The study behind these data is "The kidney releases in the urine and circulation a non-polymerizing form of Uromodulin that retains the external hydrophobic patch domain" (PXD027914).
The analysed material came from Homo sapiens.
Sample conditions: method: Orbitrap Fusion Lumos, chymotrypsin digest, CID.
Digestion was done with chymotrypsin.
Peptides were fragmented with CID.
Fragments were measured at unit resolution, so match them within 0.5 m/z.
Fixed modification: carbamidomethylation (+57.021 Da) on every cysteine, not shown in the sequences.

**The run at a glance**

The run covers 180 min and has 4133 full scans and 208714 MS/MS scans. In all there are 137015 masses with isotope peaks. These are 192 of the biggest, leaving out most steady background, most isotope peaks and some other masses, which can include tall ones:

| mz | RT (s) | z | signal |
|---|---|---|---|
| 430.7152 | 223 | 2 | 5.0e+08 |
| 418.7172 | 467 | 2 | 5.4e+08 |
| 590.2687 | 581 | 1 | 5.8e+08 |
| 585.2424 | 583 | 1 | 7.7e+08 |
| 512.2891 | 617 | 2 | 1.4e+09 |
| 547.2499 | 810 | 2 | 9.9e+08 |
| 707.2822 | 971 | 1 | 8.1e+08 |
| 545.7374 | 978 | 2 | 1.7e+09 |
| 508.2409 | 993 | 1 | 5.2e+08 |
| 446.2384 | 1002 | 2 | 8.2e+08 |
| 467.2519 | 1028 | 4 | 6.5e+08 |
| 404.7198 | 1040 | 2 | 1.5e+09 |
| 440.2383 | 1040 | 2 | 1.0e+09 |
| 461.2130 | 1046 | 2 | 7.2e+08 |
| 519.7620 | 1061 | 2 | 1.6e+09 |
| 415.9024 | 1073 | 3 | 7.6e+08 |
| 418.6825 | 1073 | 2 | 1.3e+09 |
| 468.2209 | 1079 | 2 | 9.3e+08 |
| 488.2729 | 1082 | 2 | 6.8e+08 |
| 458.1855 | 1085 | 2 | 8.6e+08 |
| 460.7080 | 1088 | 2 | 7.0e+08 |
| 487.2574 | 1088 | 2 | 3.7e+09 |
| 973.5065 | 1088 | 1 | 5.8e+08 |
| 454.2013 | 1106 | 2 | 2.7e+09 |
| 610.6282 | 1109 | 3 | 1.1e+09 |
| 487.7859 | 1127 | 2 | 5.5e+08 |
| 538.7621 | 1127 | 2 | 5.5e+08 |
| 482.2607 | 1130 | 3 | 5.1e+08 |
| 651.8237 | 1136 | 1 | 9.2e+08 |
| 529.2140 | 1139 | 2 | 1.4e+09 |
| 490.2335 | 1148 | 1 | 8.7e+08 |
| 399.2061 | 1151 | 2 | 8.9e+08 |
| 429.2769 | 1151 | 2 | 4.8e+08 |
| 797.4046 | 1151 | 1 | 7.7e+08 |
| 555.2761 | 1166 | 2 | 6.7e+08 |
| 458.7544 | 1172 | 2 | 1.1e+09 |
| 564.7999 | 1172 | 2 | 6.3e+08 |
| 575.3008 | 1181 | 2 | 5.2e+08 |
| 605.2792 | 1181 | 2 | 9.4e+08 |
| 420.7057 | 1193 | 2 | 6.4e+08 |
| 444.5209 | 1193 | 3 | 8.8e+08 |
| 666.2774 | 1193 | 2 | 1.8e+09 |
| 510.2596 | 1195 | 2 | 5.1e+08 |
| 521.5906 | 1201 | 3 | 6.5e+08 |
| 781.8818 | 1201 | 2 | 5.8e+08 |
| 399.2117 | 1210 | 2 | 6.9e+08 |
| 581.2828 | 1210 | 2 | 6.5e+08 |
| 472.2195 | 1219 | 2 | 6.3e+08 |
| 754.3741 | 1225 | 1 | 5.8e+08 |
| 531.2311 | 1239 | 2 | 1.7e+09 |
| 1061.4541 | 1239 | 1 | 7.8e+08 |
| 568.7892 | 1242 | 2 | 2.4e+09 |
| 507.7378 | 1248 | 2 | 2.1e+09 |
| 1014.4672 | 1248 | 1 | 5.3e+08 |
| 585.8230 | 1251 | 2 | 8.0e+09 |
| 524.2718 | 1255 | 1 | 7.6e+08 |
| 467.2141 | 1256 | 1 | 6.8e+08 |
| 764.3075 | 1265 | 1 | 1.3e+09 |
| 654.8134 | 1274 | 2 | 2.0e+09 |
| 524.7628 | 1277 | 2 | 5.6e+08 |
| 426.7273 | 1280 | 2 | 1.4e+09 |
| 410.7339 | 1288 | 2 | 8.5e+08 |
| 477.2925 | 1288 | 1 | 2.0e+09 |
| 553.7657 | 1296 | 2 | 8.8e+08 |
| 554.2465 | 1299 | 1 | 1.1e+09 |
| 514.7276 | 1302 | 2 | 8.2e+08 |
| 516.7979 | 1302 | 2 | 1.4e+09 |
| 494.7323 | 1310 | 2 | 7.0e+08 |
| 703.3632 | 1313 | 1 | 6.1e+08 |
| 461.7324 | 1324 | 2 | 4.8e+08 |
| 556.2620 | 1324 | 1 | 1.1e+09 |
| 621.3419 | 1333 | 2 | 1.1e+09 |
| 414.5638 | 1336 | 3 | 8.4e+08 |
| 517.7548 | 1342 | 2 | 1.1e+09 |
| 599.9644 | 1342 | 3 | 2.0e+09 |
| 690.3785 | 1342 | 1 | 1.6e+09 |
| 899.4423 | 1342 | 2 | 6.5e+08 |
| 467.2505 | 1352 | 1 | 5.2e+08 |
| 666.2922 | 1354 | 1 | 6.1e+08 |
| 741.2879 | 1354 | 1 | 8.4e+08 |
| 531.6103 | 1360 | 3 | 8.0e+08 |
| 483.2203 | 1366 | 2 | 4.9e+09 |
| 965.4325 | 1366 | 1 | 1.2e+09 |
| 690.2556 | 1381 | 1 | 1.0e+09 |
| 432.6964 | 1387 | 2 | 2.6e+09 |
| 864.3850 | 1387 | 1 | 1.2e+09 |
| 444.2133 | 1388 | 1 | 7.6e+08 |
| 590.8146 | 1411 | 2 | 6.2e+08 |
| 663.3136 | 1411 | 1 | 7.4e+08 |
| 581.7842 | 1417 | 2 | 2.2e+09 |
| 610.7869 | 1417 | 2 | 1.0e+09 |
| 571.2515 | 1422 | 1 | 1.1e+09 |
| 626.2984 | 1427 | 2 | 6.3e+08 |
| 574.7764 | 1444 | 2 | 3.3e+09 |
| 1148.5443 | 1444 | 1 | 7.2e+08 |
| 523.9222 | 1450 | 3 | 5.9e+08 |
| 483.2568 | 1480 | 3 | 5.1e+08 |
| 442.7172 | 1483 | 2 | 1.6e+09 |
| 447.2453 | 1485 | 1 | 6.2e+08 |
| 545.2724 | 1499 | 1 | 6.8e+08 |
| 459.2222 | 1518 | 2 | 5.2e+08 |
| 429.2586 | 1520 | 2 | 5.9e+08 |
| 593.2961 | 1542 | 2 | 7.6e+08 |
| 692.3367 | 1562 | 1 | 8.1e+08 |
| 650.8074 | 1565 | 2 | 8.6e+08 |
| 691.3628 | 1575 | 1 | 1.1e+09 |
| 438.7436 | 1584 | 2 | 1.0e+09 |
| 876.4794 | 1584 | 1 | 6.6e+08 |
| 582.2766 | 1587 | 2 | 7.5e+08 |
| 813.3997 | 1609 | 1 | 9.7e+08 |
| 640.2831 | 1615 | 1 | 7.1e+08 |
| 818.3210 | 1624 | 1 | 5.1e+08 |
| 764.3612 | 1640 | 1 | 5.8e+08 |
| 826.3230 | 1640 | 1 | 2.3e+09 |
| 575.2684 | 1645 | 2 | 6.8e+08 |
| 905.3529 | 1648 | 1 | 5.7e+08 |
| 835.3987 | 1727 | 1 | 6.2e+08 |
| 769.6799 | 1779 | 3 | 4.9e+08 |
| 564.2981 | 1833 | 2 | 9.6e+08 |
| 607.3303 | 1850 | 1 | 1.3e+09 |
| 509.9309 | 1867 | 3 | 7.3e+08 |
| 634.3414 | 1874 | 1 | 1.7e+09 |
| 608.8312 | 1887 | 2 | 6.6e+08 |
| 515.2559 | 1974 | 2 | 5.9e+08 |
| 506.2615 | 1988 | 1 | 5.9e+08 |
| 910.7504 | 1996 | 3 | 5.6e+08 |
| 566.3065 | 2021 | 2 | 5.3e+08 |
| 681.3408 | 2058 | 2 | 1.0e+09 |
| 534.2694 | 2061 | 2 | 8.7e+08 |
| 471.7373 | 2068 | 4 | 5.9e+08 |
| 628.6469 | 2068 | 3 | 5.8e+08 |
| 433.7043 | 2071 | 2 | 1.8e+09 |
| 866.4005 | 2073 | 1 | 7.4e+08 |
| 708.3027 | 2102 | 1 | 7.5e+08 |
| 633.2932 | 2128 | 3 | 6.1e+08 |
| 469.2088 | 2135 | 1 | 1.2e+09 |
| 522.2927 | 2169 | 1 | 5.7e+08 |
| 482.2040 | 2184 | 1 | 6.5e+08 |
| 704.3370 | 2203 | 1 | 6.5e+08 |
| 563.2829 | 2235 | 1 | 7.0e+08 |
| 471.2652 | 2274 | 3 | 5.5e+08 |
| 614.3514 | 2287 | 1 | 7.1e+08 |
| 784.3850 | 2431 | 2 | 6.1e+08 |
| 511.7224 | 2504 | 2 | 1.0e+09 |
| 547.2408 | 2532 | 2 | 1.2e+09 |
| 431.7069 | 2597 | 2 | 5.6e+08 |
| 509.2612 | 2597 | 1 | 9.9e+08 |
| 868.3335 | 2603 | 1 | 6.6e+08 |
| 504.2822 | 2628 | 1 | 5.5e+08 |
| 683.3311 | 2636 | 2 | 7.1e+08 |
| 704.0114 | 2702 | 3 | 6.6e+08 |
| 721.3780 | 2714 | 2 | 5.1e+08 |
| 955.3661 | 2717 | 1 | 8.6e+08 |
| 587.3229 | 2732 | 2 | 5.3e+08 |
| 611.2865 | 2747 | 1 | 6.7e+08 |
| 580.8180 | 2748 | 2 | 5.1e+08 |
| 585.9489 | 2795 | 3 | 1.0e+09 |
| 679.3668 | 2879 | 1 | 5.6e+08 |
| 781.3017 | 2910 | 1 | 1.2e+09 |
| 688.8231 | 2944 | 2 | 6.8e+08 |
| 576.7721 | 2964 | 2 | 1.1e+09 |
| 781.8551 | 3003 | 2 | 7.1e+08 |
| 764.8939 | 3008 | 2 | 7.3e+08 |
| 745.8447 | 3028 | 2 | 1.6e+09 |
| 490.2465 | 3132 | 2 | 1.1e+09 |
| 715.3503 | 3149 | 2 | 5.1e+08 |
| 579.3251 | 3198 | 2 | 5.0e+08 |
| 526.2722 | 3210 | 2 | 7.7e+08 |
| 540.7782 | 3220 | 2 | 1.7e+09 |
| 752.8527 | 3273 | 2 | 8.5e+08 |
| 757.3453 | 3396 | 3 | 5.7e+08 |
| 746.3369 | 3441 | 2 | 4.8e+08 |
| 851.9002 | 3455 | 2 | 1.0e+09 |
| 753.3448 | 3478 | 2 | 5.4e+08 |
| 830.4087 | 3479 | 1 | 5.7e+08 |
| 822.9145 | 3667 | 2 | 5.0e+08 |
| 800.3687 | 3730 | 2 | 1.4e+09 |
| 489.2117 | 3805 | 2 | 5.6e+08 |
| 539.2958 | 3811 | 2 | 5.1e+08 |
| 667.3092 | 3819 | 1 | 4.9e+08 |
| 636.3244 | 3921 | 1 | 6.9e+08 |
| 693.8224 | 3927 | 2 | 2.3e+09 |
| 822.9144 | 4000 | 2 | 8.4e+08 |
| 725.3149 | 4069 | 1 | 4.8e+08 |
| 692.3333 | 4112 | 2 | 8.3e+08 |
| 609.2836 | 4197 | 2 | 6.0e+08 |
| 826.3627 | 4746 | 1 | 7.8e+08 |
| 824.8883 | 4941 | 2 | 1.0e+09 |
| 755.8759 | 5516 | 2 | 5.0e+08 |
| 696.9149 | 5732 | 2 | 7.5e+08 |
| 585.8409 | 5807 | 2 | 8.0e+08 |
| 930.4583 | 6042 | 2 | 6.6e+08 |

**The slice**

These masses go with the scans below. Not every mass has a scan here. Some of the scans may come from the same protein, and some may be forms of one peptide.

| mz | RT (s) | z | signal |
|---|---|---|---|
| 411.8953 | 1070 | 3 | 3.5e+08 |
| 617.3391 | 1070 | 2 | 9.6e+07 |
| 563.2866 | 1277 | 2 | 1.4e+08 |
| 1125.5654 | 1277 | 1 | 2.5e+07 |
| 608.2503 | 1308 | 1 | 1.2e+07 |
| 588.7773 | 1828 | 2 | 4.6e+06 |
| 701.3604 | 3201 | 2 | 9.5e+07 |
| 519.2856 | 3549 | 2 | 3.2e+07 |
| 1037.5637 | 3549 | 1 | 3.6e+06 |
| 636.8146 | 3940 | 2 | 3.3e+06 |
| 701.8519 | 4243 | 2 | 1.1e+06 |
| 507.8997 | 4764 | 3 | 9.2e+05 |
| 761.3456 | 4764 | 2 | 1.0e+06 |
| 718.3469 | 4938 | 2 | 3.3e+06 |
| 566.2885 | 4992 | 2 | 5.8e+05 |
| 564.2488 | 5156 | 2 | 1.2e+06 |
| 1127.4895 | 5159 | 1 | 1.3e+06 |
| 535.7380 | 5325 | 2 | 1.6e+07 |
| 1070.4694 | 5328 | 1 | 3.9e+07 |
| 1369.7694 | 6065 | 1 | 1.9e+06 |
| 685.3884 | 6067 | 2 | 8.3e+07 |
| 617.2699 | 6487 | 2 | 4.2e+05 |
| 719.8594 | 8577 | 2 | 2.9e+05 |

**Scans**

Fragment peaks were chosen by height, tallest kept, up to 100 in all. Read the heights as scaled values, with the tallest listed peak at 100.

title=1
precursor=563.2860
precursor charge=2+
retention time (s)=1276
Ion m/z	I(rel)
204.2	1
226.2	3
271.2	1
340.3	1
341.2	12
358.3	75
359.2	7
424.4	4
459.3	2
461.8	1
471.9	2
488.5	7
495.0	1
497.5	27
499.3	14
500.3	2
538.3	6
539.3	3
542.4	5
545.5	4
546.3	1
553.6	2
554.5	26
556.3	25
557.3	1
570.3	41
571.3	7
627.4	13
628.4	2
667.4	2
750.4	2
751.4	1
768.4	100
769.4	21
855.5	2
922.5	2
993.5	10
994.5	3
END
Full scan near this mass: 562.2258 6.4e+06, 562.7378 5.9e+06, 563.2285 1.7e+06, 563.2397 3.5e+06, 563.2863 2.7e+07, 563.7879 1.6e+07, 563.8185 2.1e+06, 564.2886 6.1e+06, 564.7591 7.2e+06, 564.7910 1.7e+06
Top candidate: NRDLAPTPGAN (confident, 99%)
Source protein: Lysosomal alpha-glucosidase (GAA, P10253)
Explained peaks: y2 = 204.2; b2 = 271.2; y4-NH3 = 341.2; y4 or a3 = 358.3; b10^2+ or y10-H2O^2+ = 497.5; b4 = 499.3; b4 13C = 500.3; y6-H2O = 538.3; a5 = 542.4; p-H2O^2+ = 554.5; y6 = 556.3; y6 13C = 557.3; b5 = 570.3; b5 13C = 571.3; y7 = 627.4; y7 13C = 628.4; b6 = 667.4; b7-H2O = 750.4; b7 = 768.4; b7 13C = 769.4; b9 = 922.5; b10 = 993.5

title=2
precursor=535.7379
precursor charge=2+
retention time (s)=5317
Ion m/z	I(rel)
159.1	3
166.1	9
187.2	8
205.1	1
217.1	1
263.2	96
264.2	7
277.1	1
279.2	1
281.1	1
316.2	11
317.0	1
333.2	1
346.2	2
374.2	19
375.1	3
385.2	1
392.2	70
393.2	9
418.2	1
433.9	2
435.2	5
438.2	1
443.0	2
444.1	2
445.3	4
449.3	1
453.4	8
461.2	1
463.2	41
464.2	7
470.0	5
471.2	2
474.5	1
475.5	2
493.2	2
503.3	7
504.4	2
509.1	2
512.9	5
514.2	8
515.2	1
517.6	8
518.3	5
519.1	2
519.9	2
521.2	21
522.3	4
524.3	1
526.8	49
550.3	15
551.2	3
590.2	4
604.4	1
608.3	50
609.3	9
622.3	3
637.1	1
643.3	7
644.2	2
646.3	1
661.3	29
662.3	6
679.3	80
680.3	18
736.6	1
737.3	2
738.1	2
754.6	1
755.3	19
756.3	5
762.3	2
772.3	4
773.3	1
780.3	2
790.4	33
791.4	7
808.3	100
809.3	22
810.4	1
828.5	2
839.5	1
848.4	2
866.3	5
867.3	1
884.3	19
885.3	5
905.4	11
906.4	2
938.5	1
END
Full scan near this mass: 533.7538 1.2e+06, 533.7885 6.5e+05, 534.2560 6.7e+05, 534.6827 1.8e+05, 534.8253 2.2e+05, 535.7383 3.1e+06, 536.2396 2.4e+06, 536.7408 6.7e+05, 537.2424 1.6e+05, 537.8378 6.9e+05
Top candidate: SVEFSEEPF (confident, 99%)
Source protein: Lysosomal alpha-glucosidase (GAA, P10253)
Explained peaks: a2 = 159.1; y1 = 166.1; b2 = 187.2; y2 = 263.2; b3 = 316.2; y3-H2O = 374.2; y3 = 392.2; y3 13C = 393.2; a4 = 435.2; b4-H2O = 445.3; b4 = 463.2; b4 13C = 464.2; y4-H2O = 503.3; y4-H2O 13C = 504.4; y4 = 521.2; p-H2O^2+ = 526.8; b5 = 550.3; b5 13C = 551.2; y5-H2O = 590.2; y5 = 608.3; y5 13C = 609.3; b6-H2O = 661.3; b6-H2O 13C = 662.3; b6 = 679.3; b6 13C = 680.3; y6-H2O = 737.3; y6 = 755.3; y6 13C = 756.3; a7 = 780.3; b7-H2O = 790.4; b7-H2O 13C = 791.4; b7 = 808.3; b7 13C = 809.3; y7-H2O = 866.3; y7-H2O 13C = 867.3; y7 = 884.3; y7 13C = 885.3; b8 = 905.4; b8 13C = 906.4

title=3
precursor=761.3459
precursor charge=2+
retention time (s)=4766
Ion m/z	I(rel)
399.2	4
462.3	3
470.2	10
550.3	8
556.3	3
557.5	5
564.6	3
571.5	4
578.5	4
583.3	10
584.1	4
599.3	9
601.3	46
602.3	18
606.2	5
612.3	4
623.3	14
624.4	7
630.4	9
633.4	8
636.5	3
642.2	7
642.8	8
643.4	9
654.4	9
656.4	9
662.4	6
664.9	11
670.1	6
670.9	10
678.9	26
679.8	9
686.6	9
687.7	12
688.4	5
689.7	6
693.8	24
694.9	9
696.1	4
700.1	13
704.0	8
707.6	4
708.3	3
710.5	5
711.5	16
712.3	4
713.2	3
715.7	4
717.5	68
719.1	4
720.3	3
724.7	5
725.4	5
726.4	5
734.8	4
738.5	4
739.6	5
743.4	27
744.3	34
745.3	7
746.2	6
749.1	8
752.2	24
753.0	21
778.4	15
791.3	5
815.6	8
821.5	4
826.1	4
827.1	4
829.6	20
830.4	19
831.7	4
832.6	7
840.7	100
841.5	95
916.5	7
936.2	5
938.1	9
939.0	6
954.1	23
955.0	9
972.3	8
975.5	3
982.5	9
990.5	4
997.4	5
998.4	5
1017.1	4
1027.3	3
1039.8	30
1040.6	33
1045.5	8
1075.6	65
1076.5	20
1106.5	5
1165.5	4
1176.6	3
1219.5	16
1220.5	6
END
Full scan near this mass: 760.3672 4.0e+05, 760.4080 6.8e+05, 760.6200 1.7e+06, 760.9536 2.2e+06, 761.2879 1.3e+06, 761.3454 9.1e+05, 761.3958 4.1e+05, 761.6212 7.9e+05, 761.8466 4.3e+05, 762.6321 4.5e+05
Top candidate: DVMMETENRLHF (fairly confident, 90%)
Source protein: Lysosomal alpha-glucosidase (GAA, P10253)
Explained peaks: b5 = 606.2; y10^2+ = 654.4; y5 = 686.6; y11^2+ = 704.0; p-H2O^2+ = 752.2; y6 = 815.6; y7 = 916.5; y8 = 1045.5; b9 = 1106.5; y9 = 1176.6; b10 = 1219.5; b10 13C = 1220.5

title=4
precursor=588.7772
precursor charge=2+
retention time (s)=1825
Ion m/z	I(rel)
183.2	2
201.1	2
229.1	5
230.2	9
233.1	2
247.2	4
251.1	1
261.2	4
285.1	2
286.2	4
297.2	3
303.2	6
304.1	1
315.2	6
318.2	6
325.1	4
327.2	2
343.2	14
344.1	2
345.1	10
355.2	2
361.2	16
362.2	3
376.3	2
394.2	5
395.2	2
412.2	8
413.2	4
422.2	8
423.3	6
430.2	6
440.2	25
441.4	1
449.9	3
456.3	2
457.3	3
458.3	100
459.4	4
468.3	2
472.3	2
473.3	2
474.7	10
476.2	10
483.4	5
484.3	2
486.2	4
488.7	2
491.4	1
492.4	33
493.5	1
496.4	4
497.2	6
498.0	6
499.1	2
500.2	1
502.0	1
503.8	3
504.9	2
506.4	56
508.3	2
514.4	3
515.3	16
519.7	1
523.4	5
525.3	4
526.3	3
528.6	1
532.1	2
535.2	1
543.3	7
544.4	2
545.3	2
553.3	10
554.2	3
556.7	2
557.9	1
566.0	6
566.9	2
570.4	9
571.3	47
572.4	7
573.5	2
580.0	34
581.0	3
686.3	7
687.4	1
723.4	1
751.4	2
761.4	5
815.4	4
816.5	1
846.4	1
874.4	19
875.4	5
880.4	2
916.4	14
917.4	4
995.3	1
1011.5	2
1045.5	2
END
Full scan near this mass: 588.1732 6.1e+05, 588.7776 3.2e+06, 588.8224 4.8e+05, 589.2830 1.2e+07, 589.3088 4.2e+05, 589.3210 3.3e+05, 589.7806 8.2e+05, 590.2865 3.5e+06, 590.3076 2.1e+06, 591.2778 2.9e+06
Against scan 3, this peptide measures about 345.14 Da lighter. The peaks in common include that scan's y5, y6 and y7. Moved by the same mass: that scan's b5 to 261.2 (b2 here), b9 to 761.4 (b6 here), b10 to 874.4 (b7 here).
Top candidate: METENRLHF (confident, 99%)
Source protein: Lysosomal alpha-glucosidase (GAA, P10253)
Explained peaks: a2 = 233.1; b2 = 261.2; y2 = 303.2; b3-NH3 = 345.1; b3 = 362.2; b8^2+ = 506.4; p-H2O^2+ = 580.0; y5 = 686.3; y5 13C = 687.4; b6 = 761.4; y6 = 815.4; y6 13C = 816.5; b7 = 874.4; b7 13C = 875.4; y7 = 916.4; y7 13C = 917.4

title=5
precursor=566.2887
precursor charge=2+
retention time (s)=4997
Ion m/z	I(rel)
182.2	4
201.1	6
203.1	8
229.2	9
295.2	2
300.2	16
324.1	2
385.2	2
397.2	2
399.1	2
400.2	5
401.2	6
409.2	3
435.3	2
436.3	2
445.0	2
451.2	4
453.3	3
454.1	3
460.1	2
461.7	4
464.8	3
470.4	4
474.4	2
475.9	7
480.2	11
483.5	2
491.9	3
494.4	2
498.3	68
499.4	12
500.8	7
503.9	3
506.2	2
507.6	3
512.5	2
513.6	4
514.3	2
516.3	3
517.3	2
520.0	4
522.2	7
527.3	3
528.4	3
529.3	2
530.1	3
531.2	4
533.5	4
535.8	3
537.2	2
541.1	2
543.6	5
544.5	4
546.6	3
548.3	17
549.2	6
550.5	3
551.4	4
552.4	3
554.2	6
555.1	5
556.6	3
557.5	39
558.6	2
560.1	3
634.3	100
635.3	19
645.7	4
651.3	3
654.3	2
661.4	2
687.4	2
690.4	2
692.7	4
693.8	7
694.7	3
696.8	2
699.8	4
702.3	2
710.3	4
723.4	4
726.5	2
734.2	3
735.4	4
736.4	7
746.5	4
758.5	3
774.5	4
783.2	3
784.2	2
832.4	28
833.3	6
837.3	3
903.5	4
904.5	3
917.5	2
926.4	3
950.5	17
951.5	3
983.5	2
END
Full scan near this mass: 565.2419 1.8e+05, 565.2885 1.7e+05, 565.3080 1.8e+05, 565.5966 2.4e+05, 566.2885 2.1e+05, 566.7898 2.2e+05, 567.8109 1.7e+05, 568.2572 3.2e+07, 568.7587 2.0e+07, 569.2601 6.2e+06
Top candidate: DLAPTPGANLY (confident, 99%)
Source protein: Lysosomal alpha-glucosidase (GAA, P10253)
Explained peaks: a2 = 201.1; b2 = 229.2; y2 = 295.2; b3 = 300.2; b4 = 397.2; y3 = 409.2; y4 = 480.2; b5 = 498.3; b5 13C = 499.4; y5 = 537.2; p-H2O^2+ = 557.5; y6 = 634.3; y6 13C = 635.3; b8 = 723.4; y7 = 735.4; y8 = 832.4; y8 13C = 833.3; y9 = 903.5; y9 13C = 904.5; b10 = 950.5; b10 13C = 951.5

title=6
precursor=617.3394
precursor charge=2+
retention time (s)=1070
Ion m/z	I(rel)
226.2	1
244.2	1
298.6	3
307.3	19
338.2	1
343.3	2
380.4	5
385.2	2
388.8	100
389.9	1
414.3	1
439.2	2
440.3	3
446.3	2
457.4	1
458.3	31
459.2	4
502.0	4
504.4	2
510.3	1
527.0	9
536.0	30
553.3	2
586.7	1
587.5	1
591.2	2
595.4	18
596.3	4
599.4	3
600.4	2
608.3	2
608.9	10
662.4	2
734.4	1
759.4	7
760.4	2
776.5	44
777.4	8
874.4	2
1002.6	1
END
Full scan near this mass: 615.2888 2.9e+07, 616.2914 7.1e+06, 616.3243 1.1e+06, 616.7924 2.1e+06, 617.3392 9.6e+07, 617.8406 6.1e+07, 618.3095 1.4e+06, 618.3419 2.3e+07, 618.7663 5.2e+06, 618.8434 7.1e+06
Top candidate: TIKDPANRRY (confident, 99%)
Source protein: Lysosomal alpha-glucosidase (GAA, P10253)
Explained peaks: y6^2+ = 388.8; b4-H2O = 440.3; y7^2+ = 446.3; b4 = 458.3; b4 13C = 459.2; b9^2+ = 527.0; y4-NH3 = 591.2; y6-NH3 = 759.4; y6-NH3 13C = 760.4; y6 = 776.5; y6 13C = 777.4; y7-NH3 = 874.4

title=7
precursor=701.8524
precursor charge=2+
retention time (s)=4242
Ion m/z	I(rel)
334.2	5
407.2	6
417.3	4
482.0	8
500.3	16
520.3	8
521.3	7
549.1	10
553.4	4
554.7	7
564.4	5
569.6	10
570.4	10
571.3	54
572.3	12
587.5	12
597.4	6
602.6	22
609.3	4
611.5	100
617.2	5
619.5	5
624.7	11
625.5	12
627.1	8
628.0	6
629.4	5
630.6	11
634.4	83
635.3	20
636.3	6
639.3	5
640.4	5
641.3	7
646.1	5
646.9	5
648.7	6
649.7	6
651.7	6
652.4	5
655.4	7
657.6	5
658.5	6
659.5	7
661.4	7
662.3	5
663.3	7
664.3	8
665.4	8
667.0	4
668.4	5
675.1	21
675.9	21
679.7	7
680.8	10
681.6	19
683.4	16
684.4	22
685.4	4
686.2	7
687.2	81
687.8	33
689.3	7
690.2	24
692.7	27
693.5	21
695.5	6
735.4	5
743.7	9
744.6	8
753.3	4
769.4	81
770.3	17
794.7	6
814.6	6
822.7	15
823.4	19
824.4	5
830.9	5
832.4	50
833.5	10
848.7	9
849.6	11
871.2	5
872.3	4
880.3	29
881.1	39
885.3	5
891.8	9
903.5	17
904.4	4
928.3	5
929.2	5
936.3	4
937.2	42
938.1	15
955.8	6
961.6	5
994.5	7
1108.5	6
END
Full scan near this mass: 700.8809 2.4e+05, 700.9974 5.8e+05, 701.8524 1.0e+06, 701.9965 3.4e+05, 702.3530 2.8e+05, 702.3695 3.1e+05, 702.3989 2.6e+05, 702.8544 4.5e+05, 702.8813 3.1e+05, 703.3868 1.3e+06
Relative to scan 5, the neutral mass is about 271.13 Da heavier. Shared peaks include scan 5's y6, y7, y8 and y9. Moved by the same mass: scan 5's b2 to 500.3 (b4 here), b3 to 571.3 (b5 here), b4 to 668.4 (b6 here), b5 to 769.4 (b7 here), b8 to 994.5 (b10 here).
Top candidate: N(+0.98)RDLAPTPGANLY (fairly confident, 95%)
Source protein: Lysosomal alpha-glucosidase (GAA, P10253)
Explained peaks: b4 = 500.3; y5-NH3 = 520.3; b5-H2O = 553.4; b5 = 571.3; b5 13C = 572.3; b12^2+ = 611.5; y6 = 634.4; y6 13C = 635.3; a6 = 640.4; b6 = 668.4; y7 = 735.4; b7 = 769.4; b7 13C = 770.3; y8 = 832.4; y8 13C = 833.5; y9 = 903.5; y9 13C = 904.4; b10 = 994.5; b11 = 1108.5

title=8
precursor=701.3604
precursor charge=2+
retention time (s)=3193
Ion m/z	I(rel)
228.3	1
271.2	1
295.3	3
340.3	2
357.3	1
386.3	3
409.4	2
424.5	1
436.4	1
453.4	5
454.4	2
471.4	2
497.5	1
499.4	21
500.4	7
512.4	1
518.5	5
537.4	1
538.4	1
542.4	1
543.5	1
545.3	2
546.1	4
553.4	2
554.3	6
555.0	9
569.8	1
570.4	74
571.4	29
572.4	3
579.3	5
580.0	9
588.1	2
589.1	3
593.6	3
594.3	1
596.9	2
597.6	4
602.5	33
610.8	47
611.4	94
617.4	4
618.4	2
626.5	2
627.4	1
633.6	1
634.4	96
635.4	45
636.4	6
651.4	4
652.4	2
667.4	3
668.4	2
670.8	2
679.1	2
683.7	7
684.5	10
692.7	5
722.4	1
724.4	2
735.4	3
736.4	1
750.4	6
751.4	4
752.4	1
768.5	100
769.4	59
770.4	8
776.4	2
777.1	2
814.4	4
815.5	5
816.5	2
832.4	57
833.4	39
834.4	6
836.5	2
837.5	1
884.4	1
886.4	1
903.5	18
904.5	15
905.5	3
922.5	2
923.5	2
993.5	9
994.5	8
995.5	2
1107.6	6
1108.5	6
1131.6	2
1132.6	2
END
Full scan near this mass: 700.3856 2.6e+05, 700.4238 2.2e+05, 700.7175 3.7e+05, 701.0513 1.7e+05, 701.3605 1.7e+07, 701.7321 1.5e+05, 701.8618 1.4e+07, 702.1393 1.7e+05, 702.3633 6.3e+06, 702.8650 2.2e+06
Compared with scan 7, the neutral mass is about 0.98 Da lighter. Recurring here: scan 7's y6, y7, y8 and y9.
Top candidate: NRDLAPTPGANLY (confident, 99%)
Source protein: Lysosomal alpha-glucosidase (GAA, P10253)
Explained peaks: y2 = 295.3; b3 = 386.3; b4 = 499.4; b4 13C = 500.4; b5-NH3 = 553.4; b5 = 570.4; b5 13C = 571.4; b12^2+ = 610.8; y6-NH3 = 617.4; y6-NH3 13C = 618.4; y6 = 634.4; y6 13C = 635.4; b6 = 667.4; b6 13C = 668.4; y7 = 735.4; y7 13C = 736.4; b7-H2O = 750.4; b7 = 768.5; b7 13C = 769.4; y8-H2O = 814.4; y8-NH3 = 815.5; y8-NH3 13C = 816.5; y8 = 832.4; y8 13C = 833.4; y9 = 903.5; b9 = 922.5; b9 13C = 923.5; b10 = 993.5; b11 = 1107.6

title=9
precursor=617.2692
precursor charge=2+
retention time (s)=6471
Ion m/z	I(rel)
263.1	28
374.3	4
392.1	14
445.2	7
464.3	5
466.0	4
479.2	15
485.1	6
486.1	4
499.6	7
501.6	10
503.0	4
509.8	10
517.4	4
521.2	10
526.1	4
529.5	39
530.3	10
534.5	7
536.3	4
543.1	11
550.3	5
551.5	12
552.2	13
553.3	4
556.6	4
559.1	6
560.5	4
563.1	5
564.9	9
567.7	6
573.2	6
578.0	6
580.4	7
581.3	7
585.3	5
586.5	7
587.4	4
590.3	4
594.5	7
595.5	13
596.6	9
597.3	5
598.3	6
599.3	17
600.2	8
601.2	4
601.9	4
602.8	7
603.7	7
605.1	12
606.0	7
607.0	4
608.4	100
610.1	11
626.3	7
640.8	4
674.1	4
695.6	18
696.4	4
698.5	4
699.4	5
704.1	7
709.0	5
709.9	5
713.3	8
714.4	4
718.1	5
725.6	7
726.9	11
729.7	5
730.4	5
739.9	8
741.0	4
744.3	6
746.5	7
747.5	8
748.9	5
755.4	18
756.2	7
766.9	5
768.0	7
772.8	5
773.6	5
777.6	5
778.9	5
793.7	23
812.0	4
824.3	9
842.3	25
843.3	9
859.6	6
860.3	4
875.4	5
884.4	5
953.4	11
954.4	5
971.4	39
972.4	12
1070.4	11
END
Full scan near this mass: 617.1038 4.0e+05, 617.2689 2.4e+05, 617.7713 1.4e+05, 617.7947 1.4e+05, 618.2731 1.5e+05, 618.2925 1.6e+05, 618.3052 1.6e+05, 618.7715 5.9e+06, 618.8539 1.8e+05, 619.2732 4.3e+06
Relative to scan 2, this peptide measures about 163.06 Da heavier. Recurring here: that scan's y2, y3, y4, y6 and y7. Shifted by that mass: scan 2's b3 to 479.2 (b4 here), b4 to 626.3 (b5 here), b5 to 713.3 (b6 here), b6 to 842.3 (b7 here), b7 to 971.4 (b8 here).
Top candidate: YSVEFSEEPF (confident, 99%)
Source protein: Lysosomal alpha-glucosidase (GAA, P10253)
Explained peaks: y2 = 263.1; y3 = 392.1; b4 = 479.2; y4 = 521.2; y5-H2O = 590.3; p-H2O^2+ = 608.4; b5 = 626.3; b6 = 713.3; b6 13C = 714.4; y6 = 755.4; y6 13C = 756.2; b7-H2O = 824.3; b7 = 842.3; b7 13C = 843.3; y7 = 884.4; b8-H2O = 953.4; b8-H2O 13C = 954.4; b8 = 971.4; b8 13C = 972.4; y9 = 1070.4

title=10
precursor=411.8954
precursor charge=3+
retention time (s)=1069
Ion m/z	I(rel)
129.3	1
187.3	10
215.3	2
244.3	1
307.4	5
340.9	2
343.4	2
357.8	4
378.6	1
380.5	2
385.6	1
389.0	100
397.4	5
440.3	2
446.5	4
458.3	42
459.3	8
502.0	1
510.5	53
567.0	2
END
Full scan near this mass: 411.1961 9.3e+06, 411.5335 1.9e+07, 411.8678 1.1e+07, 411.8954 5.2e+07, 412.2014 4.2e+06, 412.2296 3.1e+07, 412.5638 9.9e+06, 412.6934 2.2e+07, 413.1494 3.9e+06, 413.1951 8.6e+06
The same neutral mass as scan 6, in a different charge state and at about the same time. Shared peaks include scan 6's b4, y6^2+ and y7^2+.
Top candidate: TIKDPANRRY (fairly confident, 90%)
Source protein: Lysosomal alpha-glucosidase (GAA, P10253)
Explained peaks: a2 = 187.3; b2 = 215.3; b3 = 343.4; y6^2+ = 389.0; y7^2+ = 446.5; b4 = 458.3; b4 13C = 459.3; y8^2+ = 510.5

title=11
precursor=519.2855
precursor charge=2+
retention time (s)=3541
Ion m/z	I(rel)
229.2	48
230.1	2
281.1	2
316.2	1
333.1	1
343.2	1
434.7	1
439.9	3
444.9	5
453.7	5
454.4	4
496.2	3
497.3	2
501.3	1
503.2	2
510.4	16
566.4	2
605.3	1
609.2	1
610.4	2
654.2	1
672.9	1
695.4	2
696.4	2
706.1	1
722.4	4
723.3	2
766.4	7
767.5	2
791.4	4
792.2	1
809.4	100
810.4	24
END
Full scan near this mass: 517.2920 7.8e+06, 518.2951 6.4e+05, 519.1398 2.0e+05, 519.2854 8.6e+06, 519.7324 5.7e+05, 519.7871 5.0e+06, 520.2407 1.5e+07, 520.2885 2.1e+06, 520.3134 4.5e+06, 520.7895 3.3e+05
Top candidate: TGLAEHLSPL (confident, 99%)
Source protein: Lysosomal alpha-glucosidase (GAA, P10253)
Explained peaks: y2 = 229.2; b9^2+ = 453.7; b5-H2O = 454.4; p-H2O^2+ = 510.4; y5 = 566.4; y6 = 695.4; b7 = 722.4; b7 13C = 723.3; y7 = 766.4; y7 13C = 767.5; b8-H2O = 791.4; b8 = 809.4; b8 13C = 810.4

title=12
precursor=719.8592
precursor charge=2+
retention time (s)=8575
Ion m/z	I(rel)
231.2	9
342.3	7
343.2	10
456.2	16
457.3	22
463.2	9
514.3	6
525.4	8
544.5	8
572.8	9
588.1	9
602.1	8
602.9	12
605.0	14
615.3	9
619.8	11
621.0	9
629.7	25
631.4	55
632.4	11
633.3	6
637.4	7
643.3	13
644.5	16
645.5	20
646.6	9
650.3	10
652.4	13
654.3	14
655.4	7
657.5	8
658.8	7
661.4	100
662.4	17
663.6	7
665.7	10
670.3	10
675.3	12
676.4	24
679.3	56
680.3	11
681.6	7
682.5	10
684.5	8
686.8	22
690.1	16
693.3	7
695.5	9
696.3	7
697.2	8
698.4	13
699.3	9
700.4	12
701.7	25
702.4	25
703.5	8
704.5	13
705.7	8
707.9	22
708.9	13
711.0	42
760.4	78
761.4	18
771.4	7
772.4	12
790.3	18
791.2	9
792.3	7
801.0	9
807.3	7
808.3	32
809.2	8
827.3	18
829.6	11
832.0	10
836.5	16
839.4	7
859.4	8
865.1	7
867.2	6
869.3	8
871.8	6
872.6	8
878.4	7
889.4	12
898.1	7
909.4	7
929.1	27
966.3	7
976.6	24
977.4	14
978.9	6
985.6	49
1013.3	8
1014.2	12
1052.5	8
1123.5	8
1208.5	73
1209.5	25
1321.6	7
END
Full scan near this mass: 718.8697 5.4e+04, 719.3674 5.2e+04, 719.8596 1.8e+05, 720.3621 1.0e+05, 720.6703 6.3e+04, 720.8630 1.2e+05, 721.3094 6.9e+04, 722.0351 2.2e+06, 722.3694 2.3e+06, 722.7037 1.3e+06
Against scan 2, the neutral mass is about 368.24 Da heavier. Shared peaks include that scan's b4, b6 and b7. Moved by the same mass: that scan's y2 to 631.4 (y6 here), y3 to 760.4 (y7 here), y4 to 889.4 (y8 here), y5 to 976.6 (y9 here), y6 to 1123.5 (y10 here).
Top candidate: SVEFSEEPFGVIV (confident, 99%)
Source protein: Lysosomal alpha-glucosidase (GAA, P10253)
Explained peaks: y2 = 231.2; b4 = 463.2; y6 = 631.4; y6 13C = 632.4; b6 = 679.3; b6 13C = 680.3; p-H2O^2+ = 711.0; y7 = 760.4; y7 13C = 761.4; b7-H2O = 790.3; b7-H2O 13C = 791.2; b7 = 808.3; b7 13C = 809.2; y8 = 889.4; y9 = 976.6; y9 13C = 977.4; b9 = 1052.5; y10 = 1123.5; b11 = 1208.5; b11 13C = 1209.5; b12 = 1321.6

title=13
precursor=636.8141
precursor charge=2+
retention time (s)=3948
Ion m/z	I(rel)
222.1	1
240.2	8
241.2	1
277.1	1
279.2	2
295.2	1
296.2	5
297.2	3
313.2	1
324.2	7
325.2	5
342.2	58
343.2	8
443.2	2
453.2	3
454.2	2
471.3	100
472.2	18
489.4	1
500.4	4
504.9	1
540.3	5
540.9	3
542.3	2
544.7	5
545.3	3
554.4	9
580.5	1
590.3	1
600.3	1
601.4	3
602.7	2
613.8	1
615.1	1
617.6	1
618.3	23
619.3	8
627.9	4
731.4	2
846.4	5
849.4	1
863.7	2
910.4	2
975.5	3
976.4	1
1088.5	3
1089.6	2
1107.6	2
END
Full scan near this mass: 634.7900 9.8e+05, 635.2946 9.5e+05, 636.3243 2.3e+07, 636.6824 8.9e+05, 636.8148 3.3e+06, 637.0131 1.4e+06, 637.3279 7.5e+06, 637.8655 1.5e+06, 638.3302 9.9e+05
Top candidate: LALEDGGSAHGVF (fairly confident, 90%)
Source protein: Lysosomal alpha-glucosidase (GAA, P10253)
Explained peaks: b5 = 542.3; b12^2+ = 554.4; p-H2O^2+ = 627.9; y8 = 731.4; y9 = 846.4; y10 = 975.5; y10 13C = 976.4; y11 = 1088.5; b12 = 1107.6

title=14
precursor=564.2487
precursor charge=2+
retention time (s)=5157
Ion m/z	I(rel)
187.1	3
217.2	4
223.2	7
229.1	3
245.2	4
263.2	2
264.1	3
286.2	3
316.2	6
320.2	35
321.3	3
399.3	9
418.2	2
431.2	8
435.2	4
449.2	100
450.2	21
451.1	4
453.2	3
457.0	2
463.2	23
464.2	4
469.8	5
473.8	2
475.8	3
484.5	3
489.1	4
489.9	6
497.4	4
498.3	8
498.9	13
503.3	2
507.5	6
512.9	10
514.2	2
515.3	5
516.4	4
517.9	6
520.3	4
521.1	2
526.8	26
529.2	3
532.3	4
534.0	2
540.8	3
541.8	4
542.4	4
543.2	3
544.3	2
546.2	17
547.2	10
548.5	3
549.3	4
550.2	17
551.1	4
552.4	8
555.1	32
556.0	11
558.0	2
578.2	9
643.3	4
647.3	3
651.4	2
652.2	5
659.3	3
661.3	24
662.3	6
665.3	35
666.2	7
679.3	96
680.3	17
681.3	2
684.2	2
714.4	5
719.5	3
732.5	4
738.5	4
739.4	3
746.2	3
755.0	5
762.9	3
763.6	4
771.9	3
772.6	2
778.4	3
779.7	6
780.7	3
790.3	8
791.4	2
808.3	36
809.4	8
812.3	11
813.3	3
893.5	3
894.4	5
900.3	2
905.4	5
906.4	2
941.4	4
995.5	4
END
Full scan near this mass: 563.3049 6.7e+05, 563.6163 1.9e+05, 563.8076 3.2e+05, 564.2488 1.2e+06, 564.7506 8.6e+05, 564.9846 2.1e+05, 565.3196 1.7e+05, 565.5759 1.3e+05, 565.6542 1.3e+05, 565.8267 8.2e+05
Relative to scan 2, the neutral mass is about 57.02 Da heavier. Recurring here: scan 2's b2, b3, b4, b5, b6, b7 and b8. Moved by the same mass: that scan's y1 to 223.2 (y2 here), y2 to 320.2 (y3 here), y3 to 449.2 (y4 here), y4 to 578.2 (y5 here), y5 to 665.3 (y6 here).
Top candidate: SVEFSEEPFG (confident, 99%)
Source protein: Lysosomal alpha-glucosidase (GAA, P10253)
Explained peaks: b2 = 187.1; y2 = 223.2; b3 = 316.2; y3 = 320.2; y4-H2O = 431.2; y4 = 449.2; y4 13C = 450.2; b4 = 463.2; b4 13C = 464.2; b5-H2O = 532.3; b5 = 550.2; b5 13C = 551.1; p-H2O^2+ = 555.1; y5 = 578.2; y6-H2O = 647.3; b6-H2O = 661.3; b6-H2O 13C = 662.3; y6 = 665.3; y6 13C = 666.2; b6 = 679.3; b6 13C = 680.3; b7-H2O = 790.3; b7-H2O 13C = 791.4; b7 = 808.3; b7 13C = 809.4; y7 = 812.3; y7 13C = 813.3; b8 = 905.4; b8 13C = 906.4; y8 = 941.4

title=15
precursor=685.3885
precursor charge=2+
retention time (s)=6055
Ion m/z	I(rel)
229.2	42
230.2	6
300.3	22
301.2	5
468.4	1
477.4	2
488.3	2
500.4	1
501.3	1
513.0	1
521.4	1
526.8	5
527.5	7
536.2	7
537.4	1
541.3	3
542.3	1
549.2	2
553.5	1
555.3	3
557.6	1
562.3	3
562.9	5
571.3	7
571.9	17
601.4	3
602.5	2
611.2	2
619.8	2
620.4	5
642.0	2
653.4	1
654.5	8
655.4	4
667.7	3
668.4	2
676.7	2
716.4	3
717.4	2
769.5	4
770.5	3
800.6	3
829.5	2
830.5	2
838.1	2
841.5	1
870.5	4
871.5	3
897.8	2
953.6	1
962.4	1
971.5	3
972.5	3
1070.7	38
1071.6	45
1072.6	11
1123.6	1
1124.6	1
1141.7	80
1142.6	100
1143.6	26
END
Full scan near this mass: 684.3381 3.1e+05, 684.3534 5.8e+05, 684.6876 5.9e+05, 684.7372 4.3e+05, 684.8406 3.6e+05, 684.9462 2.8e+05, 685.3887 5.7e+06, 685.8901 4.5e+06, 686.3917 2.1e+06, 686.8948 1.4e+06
Top candidate: DGRVLLN(+0.98)TTVAPL (confident, 98%)
Source protein: Lysosomal alpha-glucosidase (GAA, P10253)
Explained peaks: y2 = 229.2; y3 = 300.3; b5 = 541.3; b5 13C = 542.3; y6 = 601.4; b6 = 654.5; p-H2O^2+ = 676.7; y7 = 716.4; b7 = 769.5; b8 = 870.5; b8 13C = 871.5; b9 = 971.5; b10 = 1070.7; b11 = 1141.7

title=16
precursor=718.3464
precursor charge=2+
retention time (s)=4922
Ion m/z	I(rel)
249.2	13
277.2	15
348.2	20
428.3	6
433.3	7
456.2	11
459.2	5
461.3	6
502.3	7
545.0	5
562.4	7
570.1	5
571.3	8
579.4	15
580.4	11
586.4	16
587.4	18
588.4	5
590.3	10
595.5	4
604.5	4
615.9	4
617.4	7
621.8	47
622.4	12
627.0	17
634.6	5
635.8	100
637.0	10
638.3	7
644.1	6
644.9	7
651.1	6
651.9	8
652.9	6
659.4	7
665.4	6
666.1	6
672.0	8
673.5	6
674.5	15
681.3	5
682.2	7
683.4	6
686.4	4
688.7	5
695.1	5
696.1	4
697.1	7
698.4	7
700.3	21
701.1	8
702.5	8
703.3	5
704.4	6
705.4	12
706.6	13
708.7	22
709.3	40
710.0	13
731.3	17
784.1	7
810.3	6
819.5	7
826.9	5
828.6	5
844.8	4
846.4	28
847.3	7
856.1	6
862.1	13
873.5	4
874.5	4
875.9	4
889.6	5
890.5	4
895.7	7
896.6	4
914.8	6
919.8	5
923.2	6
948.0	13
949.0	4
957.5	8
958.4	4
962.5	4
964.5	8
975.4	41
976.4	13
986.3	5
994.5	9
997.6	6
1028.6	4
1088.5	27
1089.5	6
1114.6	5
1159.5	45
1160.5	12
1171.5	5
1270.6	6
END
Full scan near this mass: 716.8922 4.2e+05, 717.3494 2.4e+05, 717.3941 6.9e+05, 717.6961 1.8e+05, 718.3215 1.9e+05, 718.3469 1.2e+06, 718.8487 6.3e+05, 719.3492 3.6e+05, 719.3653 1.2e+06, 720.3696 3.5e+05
Against scan 13, the neutral mass is about 163.06 Da heavier. The peaks in common include that scan's y8, y9, y10 and y11. Shifted by that mass, divided by the ion's charge: scan 13's b5 to 705.4 (b6 here), b12 to 1270.6 (b13 here), b12^2+ to 635.8 (b13^2+ here).
Top candidate: YLALEDGGSAHGVF (confident, 99%)
Source protein: Lysosomal alpha-glucosidase (GAA, P10253)
Explained peaks: a2 = 249.2; b2 = 277.2; b3 = 348.2; a4 = 433.3; y4 = 459.2; b4 = 461.3; a5 = 562.4; b12^2+ = 586.4; b5 = 590.3; y6 = 617.4; b13^2+ = 635.8; y7 = 674.5; b6 = 705.4; p-H2O^2+ = 709.3; y8 = 731.3; b8 = 819.5; y9 = 846.4; y9 13C = 847.3; y10 = 975.4; y10 13C = 976.4; y11 = 1088.5; y11 13C = 1089.5; b11 = 1114.6; y12 = 1159.5; y12 13C = 1160.5; b12 = 1171.5; b13 = 1270.6

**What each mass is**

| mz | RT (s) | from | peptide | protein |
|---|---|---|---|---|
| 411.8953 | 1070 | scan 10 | TIKDPANRRY | GAA |
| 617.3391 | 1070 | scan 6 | TIKDPANRRY | GAA |
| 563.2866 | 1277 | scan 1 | NRDLAPTPGAN | GAA |
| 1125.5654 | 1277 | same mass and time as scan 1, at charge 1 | NRDLAPTPGAN | GAA |
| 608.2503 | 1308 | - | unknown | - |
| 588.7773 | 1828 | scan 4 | METENRLHF | GAA |
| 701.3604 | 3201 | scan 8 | NRDLAPTPGANLY | GAA |
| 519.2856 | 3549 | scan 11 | TGLAEHLSPL | GAA |
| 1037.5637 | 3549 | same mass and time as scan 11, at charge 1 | TGLAEHLSPL | GAA |
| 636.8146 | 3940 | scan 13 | LALEDGGSAHGVF | GAA |
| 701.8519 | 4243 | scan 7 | N(+0.98)RDLAPTPGANLY | GAA |
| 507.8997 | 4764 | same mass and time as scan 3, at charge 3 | DVMMETENRLHF | GAA |
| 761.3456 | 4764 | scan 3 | DVMMETENRLHF | GAA |
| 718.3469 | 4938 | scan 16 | YLALEDGGSAHGVF | GAA |
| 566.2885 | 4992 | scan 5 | DLAPTPGANLY | GAA |
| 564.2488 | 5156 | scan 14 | SVEFSEEPFG | GAA |
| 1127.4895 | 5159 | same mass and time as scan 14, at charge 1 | SVEFSEEPFG | GAA |
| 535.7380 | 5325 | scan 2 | SVEFSEEPF | GAA |
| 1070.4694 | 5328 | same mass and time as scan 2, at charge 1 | SVEFSEEPF | GAA |
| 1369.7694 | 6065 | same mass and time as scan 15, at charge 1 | DGRVLLN(+0.98)TTVAPL | GAA |
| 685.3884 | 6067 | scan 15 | DGRVLLN(+0.98)TTVAPL | GAA |
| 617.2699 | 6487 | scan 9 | YSVEFSEEPF | GAA |
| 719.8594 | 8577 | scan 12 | SVEFSEEPFGVIV | GAA |

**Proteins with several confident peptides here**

- Scans 1, 2, 3, 4, 5, 6, 7, 8, 9, 10, 11, 12, 13, 14, 15 and 16: 14 peptides of Lysosomal alpha-glucosidase (GAA, P10253). These scans cover residues 170-191, 209-222, 227-239, 258-267, 280-292 and 298-311 of its 952 residues.